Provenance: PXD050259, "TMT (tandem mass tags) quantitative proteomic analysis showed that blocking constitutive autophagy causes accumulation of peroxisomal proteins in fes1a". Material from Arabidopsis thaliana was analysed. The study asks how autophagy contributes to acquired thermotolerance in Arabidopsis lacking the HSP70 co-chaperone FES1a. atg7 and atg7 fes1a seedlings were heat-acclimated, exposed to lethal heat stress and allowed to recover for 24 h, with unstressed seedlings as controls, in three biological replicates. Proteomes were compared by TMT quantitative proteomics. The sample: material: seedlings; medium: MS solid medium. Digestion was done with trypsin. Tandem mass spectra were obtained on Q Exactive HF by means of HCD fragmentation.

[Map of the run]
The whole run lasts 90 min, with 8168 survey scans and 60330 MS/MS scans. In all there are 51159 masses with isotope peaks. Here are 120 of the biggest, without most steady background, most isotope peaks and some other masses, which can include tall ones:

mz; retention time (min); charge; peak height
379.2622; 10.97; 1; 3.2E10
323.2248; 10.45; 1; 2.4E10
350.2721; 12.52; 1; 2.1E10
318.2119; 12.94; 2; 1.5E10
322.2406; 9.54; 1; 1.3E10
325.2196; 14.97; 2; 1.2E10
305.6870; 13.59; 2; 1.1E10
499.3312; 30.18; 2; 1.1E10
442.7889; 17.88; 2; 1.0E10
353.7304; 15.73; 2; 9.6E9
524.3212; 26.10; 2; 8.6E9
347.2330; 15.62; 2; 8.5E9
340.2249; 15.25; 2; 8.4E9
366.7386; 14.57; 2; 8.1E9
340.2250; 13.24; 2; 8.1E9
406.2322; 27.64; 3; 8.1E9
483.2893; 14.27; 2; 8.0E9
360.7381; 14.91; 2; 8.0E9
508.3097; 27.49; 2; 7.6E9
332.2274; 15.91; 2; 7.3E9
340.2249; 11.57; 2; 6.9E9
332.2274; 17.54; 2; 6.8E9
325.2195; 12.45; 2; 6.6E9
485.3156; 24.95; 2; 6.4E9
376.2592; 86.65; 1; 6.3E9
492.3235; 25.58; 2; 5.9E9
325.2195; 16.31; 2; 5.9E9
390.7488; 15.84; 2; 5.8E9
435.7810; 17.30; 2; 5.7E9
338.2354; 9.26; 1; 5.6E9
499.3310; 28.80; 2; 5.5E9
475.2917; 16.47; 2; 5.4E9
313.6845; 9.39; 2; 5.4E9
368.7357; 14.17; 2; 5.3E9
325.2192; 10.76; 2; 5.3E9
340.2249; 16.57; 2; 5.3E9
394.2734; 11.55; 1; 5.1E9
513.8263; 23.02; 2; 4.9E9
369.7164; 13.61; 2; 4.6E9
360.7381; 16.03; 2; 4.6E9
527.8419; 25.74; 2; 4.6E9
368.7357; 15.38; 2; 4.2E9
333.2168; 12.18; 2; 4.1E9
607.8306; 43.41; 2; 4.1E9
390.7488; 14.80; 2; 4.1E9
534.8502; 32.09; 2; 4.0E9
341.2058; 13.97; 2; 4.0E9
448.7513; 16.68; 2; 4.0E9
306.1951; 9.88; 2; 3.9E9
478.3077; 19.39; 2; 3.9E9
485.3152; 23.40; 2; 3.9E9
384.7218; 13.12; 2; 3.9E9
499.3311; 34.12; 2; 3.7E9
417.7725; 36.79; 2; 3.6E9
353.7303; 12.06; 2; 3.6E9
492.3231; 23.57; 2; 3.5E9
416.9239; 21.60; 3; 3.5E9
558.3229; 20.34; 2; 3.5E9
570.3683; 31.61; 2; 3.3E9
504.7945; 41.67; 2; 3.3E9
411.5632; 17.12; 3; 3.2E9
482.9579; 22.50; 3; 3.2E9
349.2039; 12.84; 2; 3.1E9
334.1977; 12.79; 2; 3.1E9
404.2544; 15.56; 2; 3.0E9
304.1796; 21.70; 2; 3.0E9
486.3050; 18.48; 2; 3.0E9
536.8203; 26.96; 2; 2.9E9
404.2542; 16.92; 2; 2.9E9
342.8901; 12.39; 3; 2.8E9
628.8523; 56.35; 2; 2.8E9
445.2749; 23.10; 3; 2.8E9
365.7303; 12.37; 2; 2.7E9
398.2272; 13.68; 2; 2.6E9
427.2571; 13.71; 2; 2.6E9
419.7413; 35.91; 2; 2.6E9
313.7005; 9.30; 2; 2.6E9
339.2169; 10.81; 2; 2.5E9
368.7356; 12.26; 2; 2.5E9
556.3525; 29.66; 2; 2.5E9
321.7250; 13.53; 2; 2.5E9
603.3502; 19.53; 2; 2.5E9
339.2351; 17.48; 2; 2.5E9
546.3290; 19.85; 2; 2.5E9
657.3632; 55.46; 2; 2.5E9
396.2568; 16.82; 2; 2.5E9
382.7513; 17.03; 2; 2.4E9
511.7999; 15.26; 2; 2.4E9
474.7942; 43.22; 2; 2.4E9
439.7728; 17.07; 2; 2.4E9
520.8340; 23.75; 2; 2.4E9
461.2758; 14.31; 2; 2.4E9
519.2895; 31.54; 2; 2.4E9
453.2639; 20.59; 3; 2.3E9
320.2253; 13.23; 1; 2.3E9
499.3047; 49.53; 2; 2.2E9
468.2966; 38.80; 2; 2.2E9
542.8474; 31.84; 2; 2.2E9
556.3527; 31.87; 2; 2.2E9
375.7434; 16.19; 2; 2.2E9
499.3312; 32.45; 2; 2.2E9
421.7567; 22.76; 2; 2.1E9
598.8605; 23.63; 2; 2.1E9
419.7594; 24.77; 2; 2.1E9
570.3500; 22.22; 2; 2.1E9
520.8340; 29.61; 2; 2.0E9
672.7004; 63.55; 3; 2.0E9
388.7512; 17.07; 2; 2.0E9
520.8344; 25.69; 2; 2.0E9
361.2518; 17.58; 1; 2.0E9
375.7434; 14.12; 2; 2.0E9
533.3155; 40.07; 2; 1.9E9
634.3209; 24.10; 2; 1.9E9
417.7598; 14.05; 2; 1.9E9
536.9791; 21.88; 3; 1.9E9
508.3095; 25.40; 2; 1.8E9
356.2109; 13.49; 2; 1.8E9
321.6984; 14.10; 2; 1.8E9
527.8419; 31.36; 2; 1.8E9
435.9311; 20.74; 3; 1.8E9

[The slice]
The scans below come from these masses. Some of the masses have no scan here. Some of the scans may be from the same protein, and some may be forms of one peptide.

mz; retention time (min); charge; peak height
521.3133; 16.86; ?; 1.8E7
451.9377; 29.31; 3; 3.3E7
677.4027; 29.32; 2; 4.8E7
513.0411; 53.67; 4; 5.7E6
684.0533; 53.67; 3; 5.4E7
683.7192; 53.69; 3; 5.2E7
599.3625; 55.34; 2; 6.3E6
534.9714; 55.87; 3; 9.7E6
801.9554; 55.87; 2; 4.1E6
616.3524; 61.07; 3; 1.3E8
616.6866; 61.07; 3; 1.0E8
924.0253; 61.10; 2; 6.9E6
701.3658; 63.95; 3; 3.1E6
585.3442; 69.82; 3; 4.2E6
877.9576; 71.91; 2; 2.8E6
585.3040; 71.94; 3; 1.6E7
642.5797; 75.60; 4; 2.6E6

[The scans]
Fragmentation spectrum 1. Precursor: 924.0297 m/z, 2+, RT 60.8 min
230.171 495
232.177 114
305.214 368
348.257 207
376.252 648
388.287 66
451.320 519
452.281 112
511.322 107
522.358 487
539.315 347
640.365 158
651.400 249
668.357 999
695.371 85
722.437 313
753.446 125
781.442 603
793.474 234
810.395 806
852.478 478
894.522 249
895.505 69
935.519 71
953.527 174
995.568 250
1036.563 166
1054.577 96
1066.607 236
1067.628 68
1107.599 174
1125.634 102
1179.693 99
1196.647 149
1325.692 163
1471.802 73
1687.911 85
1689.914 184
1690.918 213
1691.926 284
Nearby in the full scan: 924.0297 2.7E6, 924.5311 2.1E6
Assigned peaks: 451.320 [y1 +K[TMTpro]] | 522.358 [y2 +A] | 651.400 [y3 +E] | 722.437 [y4 +A] | 793.474 [y5 +A] | 894.522 [y6 +T] | 995.568 [y7 +T] | 1066.607 [y8 +A] | 1179.693 [y9 +I] | 1471.802 [y11 +YE] | 376.252 [b1 +[TMTpro]-A] | 539.315 [b2 +Y] | 668.357 [b3 +E] | 781.442 [b4 +I] | 852.478 [b5 +A] | 953.527 [b6 +T] | 1054.577 [b7 +T] | 1196.647 [b9 +AA] | 1325.692 [b10 +E] | 935.519 [b6-H2O] | 1036.563 [b7-H2O] | 1107.599 [b8-H2O] | 348.257 [a1] | 511.322 [a2] | 640.365 [a3] | 753.446 [a4] | 305.214 [cleaved tag]
Suggested sequence: [TMTpro]-AYEIATTAAEAK[TMTpro], fairly confident, 90%
Protein: phosphoenolpyruvate carboxylase (AT9943_LOCUS9249, A0A7G2EJX0)

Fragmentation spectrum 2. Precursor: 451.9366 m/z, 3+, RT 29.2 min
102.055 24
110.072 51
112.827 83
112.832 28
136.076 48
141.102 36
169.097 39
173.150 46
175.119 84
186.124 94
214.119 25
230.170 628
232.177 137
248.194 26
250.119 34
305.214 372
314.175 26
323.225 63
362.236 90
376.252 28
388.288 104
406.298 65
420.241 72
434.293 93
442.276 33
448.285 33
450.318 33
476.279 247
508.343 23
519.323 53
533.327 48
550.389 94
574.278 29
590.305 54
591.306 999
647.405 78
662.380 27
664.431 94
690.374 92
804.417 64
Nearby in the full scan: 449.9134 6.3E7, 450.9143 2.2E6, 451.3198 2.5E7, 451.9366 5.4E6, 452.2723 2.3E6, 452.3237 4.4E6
Assigned peaks: 550.389 [y2 +VK[TMTpro]] | 664.431 [y3 +N] | 362.236 [b1 +[TMTpro]-G] | 476.279 [b2 +N] | 591.306 [b3 +D] | 690.374 [b4 +V] | 804.417 [b5 +N] | 434.293 [y1-NH3] | 647.405 [y3-NH3] | 574.278 [b3-NH3] | 448.285 [a2] | 662.380 [a4] | 186.124 [int(VN-CO)] | 214.119 [int(VN)] | 305.214 [cleaved tag]
Suggested sequence: [TMTpro]-GNDVNVK[TMTpro], confident, 99%
Protein: phosphoenolpyruvate carboxylase (AT9943_LOCUS9249, A0A7G2EJX0)

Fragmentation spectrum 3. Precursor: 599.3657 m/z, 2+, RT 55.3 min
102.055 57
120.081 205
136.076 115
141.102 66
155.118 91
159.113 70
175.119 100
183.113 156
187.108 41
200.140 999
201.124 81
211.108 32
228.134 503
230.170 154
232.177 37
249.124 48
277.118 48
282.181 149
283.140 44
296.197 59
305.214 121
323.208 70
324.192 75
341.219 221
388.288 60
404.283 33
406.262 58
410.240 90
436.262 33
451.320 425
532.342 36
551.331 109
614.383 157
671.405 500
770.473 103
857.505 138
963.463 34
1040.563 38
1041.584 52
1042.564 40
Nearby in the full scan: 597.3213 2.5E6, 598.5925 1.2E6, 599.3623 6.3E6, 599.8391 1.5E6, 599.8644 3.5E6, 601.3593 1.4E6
Assigned peaks: 451.320 [y1 +K[TMTpro]] | 614.383 [y2 +Y] | 671.405 [y3 +G] | 770.473 [y4 +V] | 857.505 [y5 +S] | 228.134 [b2 +NL] | 341.219 [b3 +L] | 211.108 [b2-NH3] | 323.208 [b3-H2O] | 324.192 [b3-NH3] | 410.240 [b4-H2O] | 200.140 [a2] | 159.113 [int(SV-CO)] | 183.113 [int(LS-H2O)] | 187.108 [int(SV)] | 201.124 [int(LS)] | 136.076 [imm. Y] | 305.214 [cleaved tag]
Suggested sequence: NLLSVGYK[TMTpro], confident, 99%
Protein: phosphoenolpyruvate carboxylase (AT9943_LOCUS9249, A0A7G2EJX0) (or a close relative)

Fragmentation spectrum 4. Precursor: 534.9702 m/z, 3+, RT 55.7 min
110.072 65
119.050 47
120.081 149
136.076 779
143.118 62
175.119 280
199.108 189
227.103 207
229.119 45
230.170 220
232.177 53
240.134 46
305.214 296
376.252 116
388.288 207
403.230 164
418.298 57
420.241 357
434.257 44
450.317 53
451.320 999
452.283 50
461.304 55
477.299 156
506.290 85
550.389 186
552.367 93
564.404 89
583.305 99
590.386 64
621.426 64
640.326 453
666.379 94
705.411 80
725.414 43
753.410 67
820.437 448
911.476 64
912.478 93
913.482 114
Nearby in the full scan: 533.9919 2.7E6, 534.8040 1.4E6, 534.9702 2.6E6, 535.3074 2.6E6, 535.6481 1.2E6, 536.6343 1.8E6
Assigned peaks: 451.320 [y1 +K[TMTpro]] | 564.404 [y2 +L] | 420.241 [b1 +[TMTpro]-D] | 583.305 [b2 +Y] | 640.326 [b3 +G] | 753.410 [b4 +L] | 725.414 [a4] | 229.119 [int(LD)] | 136.076 [imm. Y] | 305.214 [cleaved tag]
Suggested sequence: [TMTpro]-DYGLDGNLK[TMTpro], confident, 99%
Protein: Uncharacterized protein At2g44760 (O80515)

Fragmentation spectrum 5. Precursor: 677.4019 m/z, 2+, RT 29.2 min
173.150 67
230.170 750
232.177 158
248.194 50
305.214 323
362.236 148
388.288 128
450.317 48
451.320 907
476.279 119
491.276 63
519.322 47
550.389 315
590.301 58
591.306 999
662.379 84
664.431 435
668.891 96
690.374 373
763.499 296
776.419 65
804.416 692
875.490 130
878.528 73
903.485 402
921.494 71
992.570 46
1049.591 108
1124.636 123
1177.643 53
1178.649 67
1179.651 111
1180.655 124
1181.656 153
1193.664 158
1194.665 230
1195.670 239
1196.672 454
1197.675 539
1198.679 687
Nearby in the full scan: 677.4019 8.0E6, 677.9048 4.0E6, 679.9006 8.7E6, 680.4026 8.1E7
Same neutral mass as scan 2, at another charge and at about the same time. The peaks in common include that scan's b1, b2, b3, b4, b5, y2 and y3.
Assigned peaks: 451.320 [y1 +K[TMTpro]] | 550.389 [y2 +V] | 664.431 [y3 +N] | 763.499 [y4 +V] | 878.528 [y5 +D] | 992.570 [y6 +N] | 362.236 [b1 +[TMTpro]-G] | 476.279 [b2 +N] | 591.306 [b3 +D] | 690.374 [b4 +V] | 804.416 [b5 +N] | 903.485 [b6 +V] | 662.379 [a4] | 776.419 [a5] | 875.490 [a6] | 668.891 [p-NH3^2] | 305.214 [cleaved tag]
Suggested sequence: [TMTpro]-GNDVNVK[TMTpro], confident, 99%
Protein: phosphoenolpyruvate carboxylase (AT9943_LOCUS9249, A0A7G2EJX0)

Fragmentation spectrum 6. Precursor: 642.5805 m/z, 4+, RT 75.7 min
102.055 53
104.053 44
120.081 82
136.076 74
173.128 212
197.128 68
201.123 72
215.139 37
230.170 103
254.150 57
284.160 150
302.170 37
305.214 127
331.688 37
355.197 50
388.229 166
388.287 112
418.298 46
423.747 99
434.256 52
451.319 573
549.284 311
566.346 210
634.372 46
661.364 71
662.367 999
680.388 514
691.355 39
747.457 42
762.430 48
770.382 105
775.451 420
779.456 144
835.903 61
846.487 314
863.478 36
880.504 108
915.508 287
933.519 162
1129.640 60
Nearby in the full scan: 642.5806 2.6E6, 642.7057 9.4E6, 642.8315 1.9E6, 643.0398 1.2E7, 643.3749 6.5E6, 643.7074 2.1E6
Assigned peaks: 451.319 [y1 +K[TMTpro]] | 418.298 [b1 +[TMTpro]-L] | 634.372 [b3 +SE] | 762.430 [b4 +Q] | 770.382 [b10^2] | 835.903 [b11^2 +M] | 102.055 [imm. E] | 104.053 [imm. M] | 136.076 [imm. Y] | 305.214 [cleaved tag]
Suggested sequence: [TMTpro]-LSEQAERYEEMVESMK[TMTpro], leaning, 80% or [TMTpro]-LSEQTERYDEMVEAMK[TMTpro], doubtful, 5%
The evidence is split between these peptides.
Protein: phosphoenolpyruvate carboxylase (AT9943_LOCUS9249, A0A7G2EJX0), if the peptide is right

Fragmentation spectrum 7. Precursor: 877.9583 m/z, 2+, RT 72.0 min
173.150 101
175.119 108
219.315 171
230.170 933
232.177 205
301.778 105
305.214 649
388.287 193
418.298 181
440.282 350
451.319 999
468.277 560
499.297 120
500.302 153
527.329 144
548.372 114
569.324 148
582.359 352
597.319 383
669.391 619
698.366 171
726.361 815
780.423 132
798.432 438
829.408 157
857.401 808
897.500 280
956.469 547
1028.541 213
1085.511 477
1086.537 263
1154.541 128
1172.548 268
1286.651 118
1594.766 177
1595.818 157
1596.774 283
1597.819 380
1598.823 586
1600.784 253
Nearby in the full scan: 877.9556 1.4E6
Assigned peaks: 451.319 [y1 +K[TMTpro]] | 582.359 [y2 +M] | 669.391 [y3 +S] | 798.432 [y4 +E] | 897.500 [y5 +V] | 1028.541 [y6 +M] | 468.277 [b1 +[TMTpro]-Y] | 597.319 [b2 +E] | 726.361 [b3 +E] | 857.401 [b4 +M] | 956.469 [b5 +V] | 1085.511 [b6 +E] | 1172.548 [b7 +S] | 780.423 [y4-H2O] | 1154.541 [b7-H2O] | 440.282 [a1] | 569.324 [a2] | 698.366 [a3] | 829.408 [a4] | 305.214 [cleaved tag]
Suggested sequence: [TMTpro]-YEEMVESMK[TMTpro] selected as M+1, confident, 99%
Protein: phosphoenolpyruvate carboxylase (AT9943_LOCUS9249, A0A7G2EJX0)

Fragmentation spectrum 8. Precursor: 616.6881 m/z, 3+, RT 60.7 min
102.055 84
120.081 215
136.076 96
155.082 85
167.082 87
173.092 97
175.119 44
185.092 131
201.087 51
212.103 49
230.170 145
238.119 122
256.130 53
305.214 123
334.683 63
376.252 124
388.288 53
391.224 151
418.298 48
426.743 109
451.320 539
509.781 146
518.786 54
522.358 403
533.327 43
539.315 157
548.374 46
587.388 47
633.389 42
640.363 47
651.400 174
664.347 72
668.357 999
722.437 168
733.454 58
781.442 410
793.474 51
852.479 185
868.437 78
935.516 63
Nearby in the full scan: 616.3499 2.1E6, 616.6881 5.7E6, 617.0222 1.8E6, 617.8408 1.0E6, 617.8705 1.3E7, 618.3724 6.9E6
Assigned peaks: 451.320 [y1 +K[TMTpro]] | 522.358 [y2 +A] | 651.400 [y3 +E] | 722.437 [y4 +A] | 793.474 [y5 +A] | 376.252 [b1 +[TMTpro]-A] | 539.315 [b2 +Y] | 668.357 [b3 +E] | 781.442 [b4 +I] | 852.479 [b5 +A] | 633.389 [y3-H2O] | 935.516 [b6-H2O] | 640.363 [a3] | 155.082 [int(AT-H2O)] | 173.092 [int(AT)] | 201.087 [int(AE)] | 102.055 [imm. E] | 136.076 [imm. Y] | 305.214 [cleaved tag]
Suggested sequence: [TMTpro]-AYEIATTAAEAK[TMTpro] selected as M+1, confident, 99%
Protein: phosphoenolpyruvate carboxylase (AT9943_LOCUS9249, A0A7G2EJX0)

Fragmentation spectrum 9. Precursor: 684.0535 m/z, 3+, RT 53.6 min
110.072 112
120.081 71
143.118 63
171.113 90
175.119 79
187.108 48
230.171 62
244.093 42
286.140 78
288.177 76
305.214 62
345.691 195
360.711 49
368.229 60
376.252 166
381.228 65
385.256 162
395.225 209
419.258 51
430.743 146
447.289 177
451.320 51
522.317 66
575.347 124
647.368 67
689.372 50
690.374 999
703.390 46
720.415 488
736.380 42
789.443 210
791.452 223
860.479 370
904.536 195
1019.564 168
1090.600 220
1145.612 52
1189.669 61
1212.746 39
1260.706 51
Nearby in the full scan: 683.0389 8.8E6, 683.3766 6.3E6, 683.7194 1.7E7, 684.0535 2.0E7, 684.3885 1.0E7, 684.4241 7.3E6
Assigned peaks: 175.119 [y1 +R] | 385.256 [y3 +PI] | 522.317 [y4 +H] | 720.415 [y6 +PT] | 360.711 [y6^2] | 791.452 [y7 +A] | 904.536 [y8 +L] | 1019.564 [y9 +D] | 1090.600 [y10 +A] | 1189.669 [y11 +V] | 1260.706 [y12 +A] | 376.252 [b1 +[TMTpro]-A] | 447.289 [b2 +A] | 575.347 [b3 +Q] | 690.374 [b4 +D] | 789.443 [b5 +V] | 860.479 [b6 +A] | 1145.612 [b9 +VAD] | 368.229 [y3-NH3] | 703.390 [y6-NH3] | 143.118 [int(VA-CO)] | 171.113 [int(VA)] | 244.093 [int(QD)] | 286.140 [int(DVA)] | 110.072 [imm. H] | 305.214 [cleaved tag]
Suggested sequence: [TMTpro]-AAQDVAVADLAPTHPIR selected as M+1, confident, 99%
Protein: 14-3-3-like protein G-BOX factor 14 kappa (GRF8, P48348)

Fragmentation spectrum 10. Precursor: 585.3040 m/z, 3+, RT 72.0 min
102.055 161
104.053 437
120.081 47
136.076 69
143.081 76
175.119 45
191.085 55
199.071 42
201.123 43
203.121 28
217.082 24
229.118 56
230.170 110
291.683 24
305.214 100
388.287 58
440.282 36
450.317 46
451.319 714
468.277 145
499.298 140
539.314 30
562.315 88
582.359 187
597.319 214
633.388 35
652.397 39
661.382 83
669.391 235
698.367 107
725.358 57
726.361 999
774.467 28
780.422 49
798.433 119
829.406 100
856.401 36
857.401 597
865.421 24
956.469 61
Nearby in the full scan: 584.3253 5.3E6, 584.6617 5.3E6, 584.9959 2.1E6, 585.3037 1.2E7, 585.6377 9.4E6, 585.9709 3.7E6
Assigned peaks: 451.319 [y1 +K[TMTpro]] | 582.359 [y2 +M] | 291.683 [y2^2] | 669.391 [y3 +S] | 798.433 [y4 +E] | 468.277 [b1 +[TMTpro]-Y] | 597.319 [b2 +E] | 726.361 [b3 +E] | 857.401 [b4 +M] | 956.469 [b5 +V] | 780.422 [y4-H2O] | 440.282 [a1] | 698.367 [a3] | 829.406 [a4] | 199.071 [int(ES-H2O)] | 201.123 [int(VE-CO)] | 217.082 [int(ES)] | 229.118 [int(VE)] | 102.055 [imm. E] | 104.053 [imm. M] | 136.076 [imm. Y] | 305.214 [cleaved tag]
Suggested sequence: [TMTpro]-YEEMVESMK[TMTpro], confident, 99%
Protein: phosphoenolpyruvate carboxylase (AT9943_LOCUS9249, A0A7G2EJX0)
Likely also present: [TMTpro]-EAGVILSYDPNLR, 3+, precursor 584.33. Ions: 175.119 [y1] | 499.298 [y4] | 562.315 [b3] | 661.382 [b4] | 774.467 [b5]

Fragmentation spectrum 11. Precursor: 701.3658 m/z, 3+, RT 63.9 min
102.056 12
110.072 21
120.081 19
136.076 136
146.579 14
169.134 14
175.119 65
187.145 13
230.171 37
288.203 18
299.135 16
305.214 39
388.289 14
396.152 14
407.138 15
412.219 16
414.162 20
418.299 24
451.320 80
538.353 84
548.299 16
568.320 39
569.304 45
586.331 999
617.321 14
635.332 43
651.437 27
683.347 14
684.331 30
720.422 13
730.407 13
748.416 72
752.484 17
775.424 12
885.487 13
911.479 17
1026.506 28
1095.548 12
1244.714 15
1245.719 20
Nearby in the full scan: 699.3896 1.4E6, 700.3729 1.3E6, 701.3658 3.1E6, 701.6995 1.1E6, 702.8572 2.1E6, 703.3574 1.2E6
Assigned peaks: 451.320 [y1 +K[TMTpro]] | 538.353 [y2 +S] | 651.437 [y3 +L] | 752.484 [y4 +T] | 548.299 [b2 +[TMTpro]-NE] | 635.332 [b3 +S] | 748.416 [b4 +L] | 911.479 [b5 +Y] | 1026.506 [b6 +D] | 617.321 [b3-H2O] | 730.407 [b4-H2O] | 720.422 [a4] | 102.056 [imm. E] | 136.076 [imm. Y] | 305.214 [cleaved tag]
Suggested sequence: [TMTpro]-NESLYDC[Carbamidomethyl]YTLSK[TMTpro] selected as M+1, confident, 99%
Protein: Uncharacterized protein At2g44760 (O80515)

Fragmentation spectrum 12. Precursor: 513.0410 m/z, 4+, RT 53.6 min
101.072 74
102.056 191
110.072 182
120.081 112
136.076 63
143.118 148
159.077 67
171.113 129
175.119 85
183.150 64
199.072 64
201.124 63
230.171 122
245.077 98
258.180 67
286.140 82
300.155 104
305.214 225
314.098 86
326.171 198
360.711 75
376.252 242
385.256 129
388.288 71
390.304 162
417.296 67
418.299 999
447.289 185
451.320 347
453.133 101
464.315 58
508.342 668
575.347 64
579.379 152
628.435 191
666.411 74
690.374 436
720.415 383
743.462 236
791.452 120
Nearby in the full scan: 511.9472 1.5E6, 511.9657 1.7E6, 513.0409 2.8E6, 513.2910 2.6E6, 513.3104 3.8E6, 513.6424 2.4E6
Assigned peaks: 175.119 [y1 +R] | 385.256 [y3 +PI] | 720.415 [y6 +PTH] | 360.711 [y6^2] | 791.452 [y7 +A] | 376.252 [b1 +[TMTpro]-A] | 447.289 [b2 +A] | 575.347 [b3 +Q] | 690.374 [b4 +D] | 286.140 [int(DVA)] | 300.155 [int(ADL)] | 101.072 [imm. Q] | 110.072 [imm. H] | 305.214 [cleaved tag]
Suggested sequence: [TMTpro]-AAQDVAVADLAPTHPIR, confident, 99%
Protein: 14-3-3-like protein G-BOX factor 14 kappa (GRF8, P48348)

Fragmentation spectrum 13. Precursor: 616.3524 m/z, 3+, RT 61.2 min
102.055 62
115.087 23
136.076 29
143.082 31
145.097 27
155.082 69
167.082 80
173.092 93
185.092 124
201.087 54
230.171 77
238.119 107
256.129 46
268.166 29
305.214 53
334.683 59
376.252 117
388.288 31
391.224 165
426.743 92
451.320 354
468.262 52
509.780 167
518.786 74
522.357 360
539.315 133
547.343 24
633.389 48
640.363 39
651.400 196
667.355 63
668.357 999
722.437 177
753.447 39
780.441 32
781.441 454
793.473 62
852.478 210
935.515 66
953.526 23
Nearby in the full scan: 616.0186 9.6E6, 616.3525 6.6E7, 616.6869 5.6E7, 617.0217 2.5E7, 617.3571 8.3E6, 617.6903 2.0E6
The same neutral mass as scan 1, in a different charge state and at about the same time. Shared peaks include scan 1's b4, b5, b6, y1, y2, y3, y4 and y5.
Assigned peaks: 451.320 [y1 +K[TMTpro]] | 522.357 [y2 +A] | 651.400 [y3 +E] | 722.437 [y4 +A] | 793.473 [y5 +A] | 376.252 [b1 +[TMTpro]-A] | 539.315 [b2 +Y] | 668.357 [b3 +E] | 781.441 [b4 +I] | 852.478 [b5 +A] | 953.526 [b6 +T] | 633.389 [y3-H2O] | 935.515 [b6-H2O] | 640.363 [a3] | 753.447 [a4] | 115.087 [int(AA-CO)] | 143.082 [int(AA)] | 145.097 [int(AT-CO)] | 155.082 [int(AT-H2O)] | 173.092 [int(AT)] | 201.087 [int(AE)] | 102.055 [imm. E] | 136.076 [imm. Y] | 305.214 [cleaved tag]
Suggested sequence: [TMTpro]-AYEIATTAAEAK[TMTpro], confident, 99%
Protein: phosphoenolpyruvate carboxylase (AT9943_LOCUS9249, A0A7G2EJX0)

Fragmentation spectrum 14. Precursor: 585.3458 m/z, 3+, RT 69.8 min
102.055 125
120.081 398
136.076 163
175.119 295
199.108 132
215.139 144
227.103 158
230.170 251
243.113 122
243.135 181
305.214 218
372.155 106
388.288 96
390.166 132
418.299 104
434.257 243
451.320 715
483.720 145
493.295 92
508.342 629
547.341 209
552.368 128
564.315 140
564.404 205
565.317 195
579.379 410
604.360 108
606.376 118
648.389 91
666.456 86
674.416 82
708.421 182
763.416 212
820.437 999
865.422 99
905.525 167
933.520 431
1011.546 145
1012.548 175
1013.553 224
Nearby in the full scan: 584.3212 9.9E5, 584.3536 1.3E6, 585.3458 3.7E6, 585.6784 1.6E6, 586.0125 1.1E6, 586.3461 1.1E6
Assigned peaks: 451.320 [y1 +K[TMTpro]] | 508.342 [y2 +G] | 579.379 [y3 +A] | 708.421 [y4 +E] | 434.257 [b1 +[TMTpro]-E] | 547.341 [b2 +L] | 648.389 [b3 +T] | 763.416 [b4 +N[Deamidated]] | 820.437 [b5 +G] | 933.520 [b6 +I] | 905.525 [a6] | 215.139 [int(LT)] | 243.135 [int(LE)] | 102.055 [imm. E] | 305.214 [cleaved tag]
Suggested sequence: [TMTpro]-ELTN[Deamidated]GILEAGK[TMTpro], confident, 99%
Protein: Glutamate-1-semialdehyde 2,1-aminomutase 2, chloroplastic (GSA2, Q42522) (or a close relative)

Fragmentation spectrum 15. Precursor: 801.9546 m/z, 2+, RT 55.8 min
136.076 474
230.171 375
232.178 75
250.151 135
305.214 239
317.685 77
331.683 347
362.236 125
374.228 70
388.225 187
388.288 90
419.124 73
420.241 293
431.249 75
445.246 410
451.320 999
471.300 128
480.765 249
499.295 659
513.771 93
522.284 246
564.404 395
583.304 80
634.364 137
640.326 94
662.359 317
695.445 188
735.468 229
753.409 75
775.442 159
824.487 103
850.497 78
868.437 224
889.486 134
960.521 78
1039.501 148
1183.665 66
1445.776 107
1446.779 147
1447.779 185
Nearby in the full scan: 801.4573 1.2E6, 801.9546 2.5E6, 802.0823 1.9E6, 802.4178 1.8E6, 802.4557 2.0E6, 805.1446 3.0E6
Same neutral mass as scan 4, at another charge and at about the same time. Recurring here: scan 4's b1, b2, b3, b4, y1 and y2.
Assigned peaks: 451.320 [y1 +K[TMTpro]] | 564.404 [y2 +L] | 735.468 [y4 +GN] | 850.497 [y5 +D] | 1183.665 [y8 +YGL] | 420.241 [b1 +[TMTpro]-D] | 583.304 [b2 +Y] | 640.326 [b3 +G] | 753.409 [b4 +L] | 868.437 [b5 +D] | 1039.501 [b7 +GN] | 136.076 [imm. Y] | 305.214 [cleaved tag]
Suggested sequence: [TMTpro]-DYGLDGNLK[TMTpro], confident, 99%
Protein: Uncharacterized protein At2g44760 (O80515)

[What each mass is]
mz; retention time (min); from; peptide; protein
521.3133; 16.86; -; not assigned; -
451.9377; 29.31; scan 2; [TMTpro]-GNDVNVK[TMTpro]; phosphoenolpyruvate carboxylase (A0A7G2EJX0)
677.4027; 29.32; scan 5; [TMTpro]-GNDVNVK[TMTpro]; phosphoenolpyruvate carboxylase (A0A7G2EJX0)
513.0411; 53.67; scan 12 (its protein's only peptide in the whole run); [TMTpro]-AAQDVAVADLAPTHPIR; GRF8 (rests on one peptide)
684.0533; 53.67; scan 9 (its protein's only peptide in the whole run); [TMTpro]-AAQDVAVADLAPTHPIR selected as M+1; GRF8 (rests on one peptide)
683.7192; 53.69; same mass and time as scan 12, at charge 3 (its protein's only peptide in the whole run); [TMTpro]-AAQDVAVADLAPTHPIR; GRF8 (rests on one peptide)
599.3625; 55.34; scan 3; NLLSVGYK[TMTpro]; phosphoenolpyruvate carboxylase (A0A7G2EJX0) (or a close relative)
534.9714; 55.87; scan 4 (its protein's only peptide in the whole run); [TMTpro]-DYGLDGNLK[TMTpro]; Uncharacterized protein At2g44760 (O80515) (rests on one peptide)
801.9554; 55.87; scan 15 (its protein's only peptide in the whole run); [TMTpro]-DYGLDGNLK[TMTpro]; Uncharacterized protein At2g44760 (O80515) (rests on one peptide)
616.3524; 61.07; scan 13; [TMTpro]-AYEIATTAAEAK[TMTpro]; phosphoenolpyruvate carboxylase (A0A7G2EJX0)
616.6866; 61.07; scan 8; [TMTpro]-AYEIATTAAEAK[TMTpro] selected as M+1; phosphoenolpyruvate carboxylase (A0A7G2EJX0)
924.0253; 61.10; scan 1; [TMTpro]-AYEIATTAAEAK[TMTpro]; phosphoenolpyruvate carboxylase (A0A7G2EJX0)
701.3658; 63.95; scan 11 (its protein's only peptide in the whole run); [TMTpro]-NESLYDC[Carbamidomethyl]YTLSK[TMTpro] selected as M+1; Uncharacterized protein At2g44760 (O80515) (rests on one peptide)
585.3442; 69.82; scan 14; [TMTpro]-ELTN[Deamidated]GILEAGK[TMTpro]; GSA2 (or a close relative)
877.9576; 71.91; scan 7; [TMTpro]-YEEMVESMK[TMTpro] selected as M+1; phosphoenolpyruvate carboxylase (A0A7G2EJX0)
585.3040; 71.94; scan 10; [TMTpro]-YEEMVESMK[TMTpro]; phosphoenolpyruvate carboxylase (A0A7G2EJX0)
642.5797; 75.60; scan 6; [TMTpro]-LSEQAERYEEMVESMK[TMTpro] (uncertain); phosphoenolpyruvate carboxylase (A0A7G2EJX0), if the peptide is right

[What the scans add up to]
- Scans 1, 2, 3, 5, 7, 8, 10 and 13: 4 peptides of phosphoenolpyruvate carboxylase (AT9943_LOCUS9249, A0A7G2EJX0). These scans cover residues 981-989, 1004-1011, 1035-1041 and 1112-1123 of its 1221 residues. 1 of the peptides could also come from a close relative. Scan 6 may belong here too.
- Scans 4, 11 and 15: 2 peptides of Uncharacterized protein At2g44760 (O80515). These scans cover residues 184-195 and 479-487 of its 504 residues.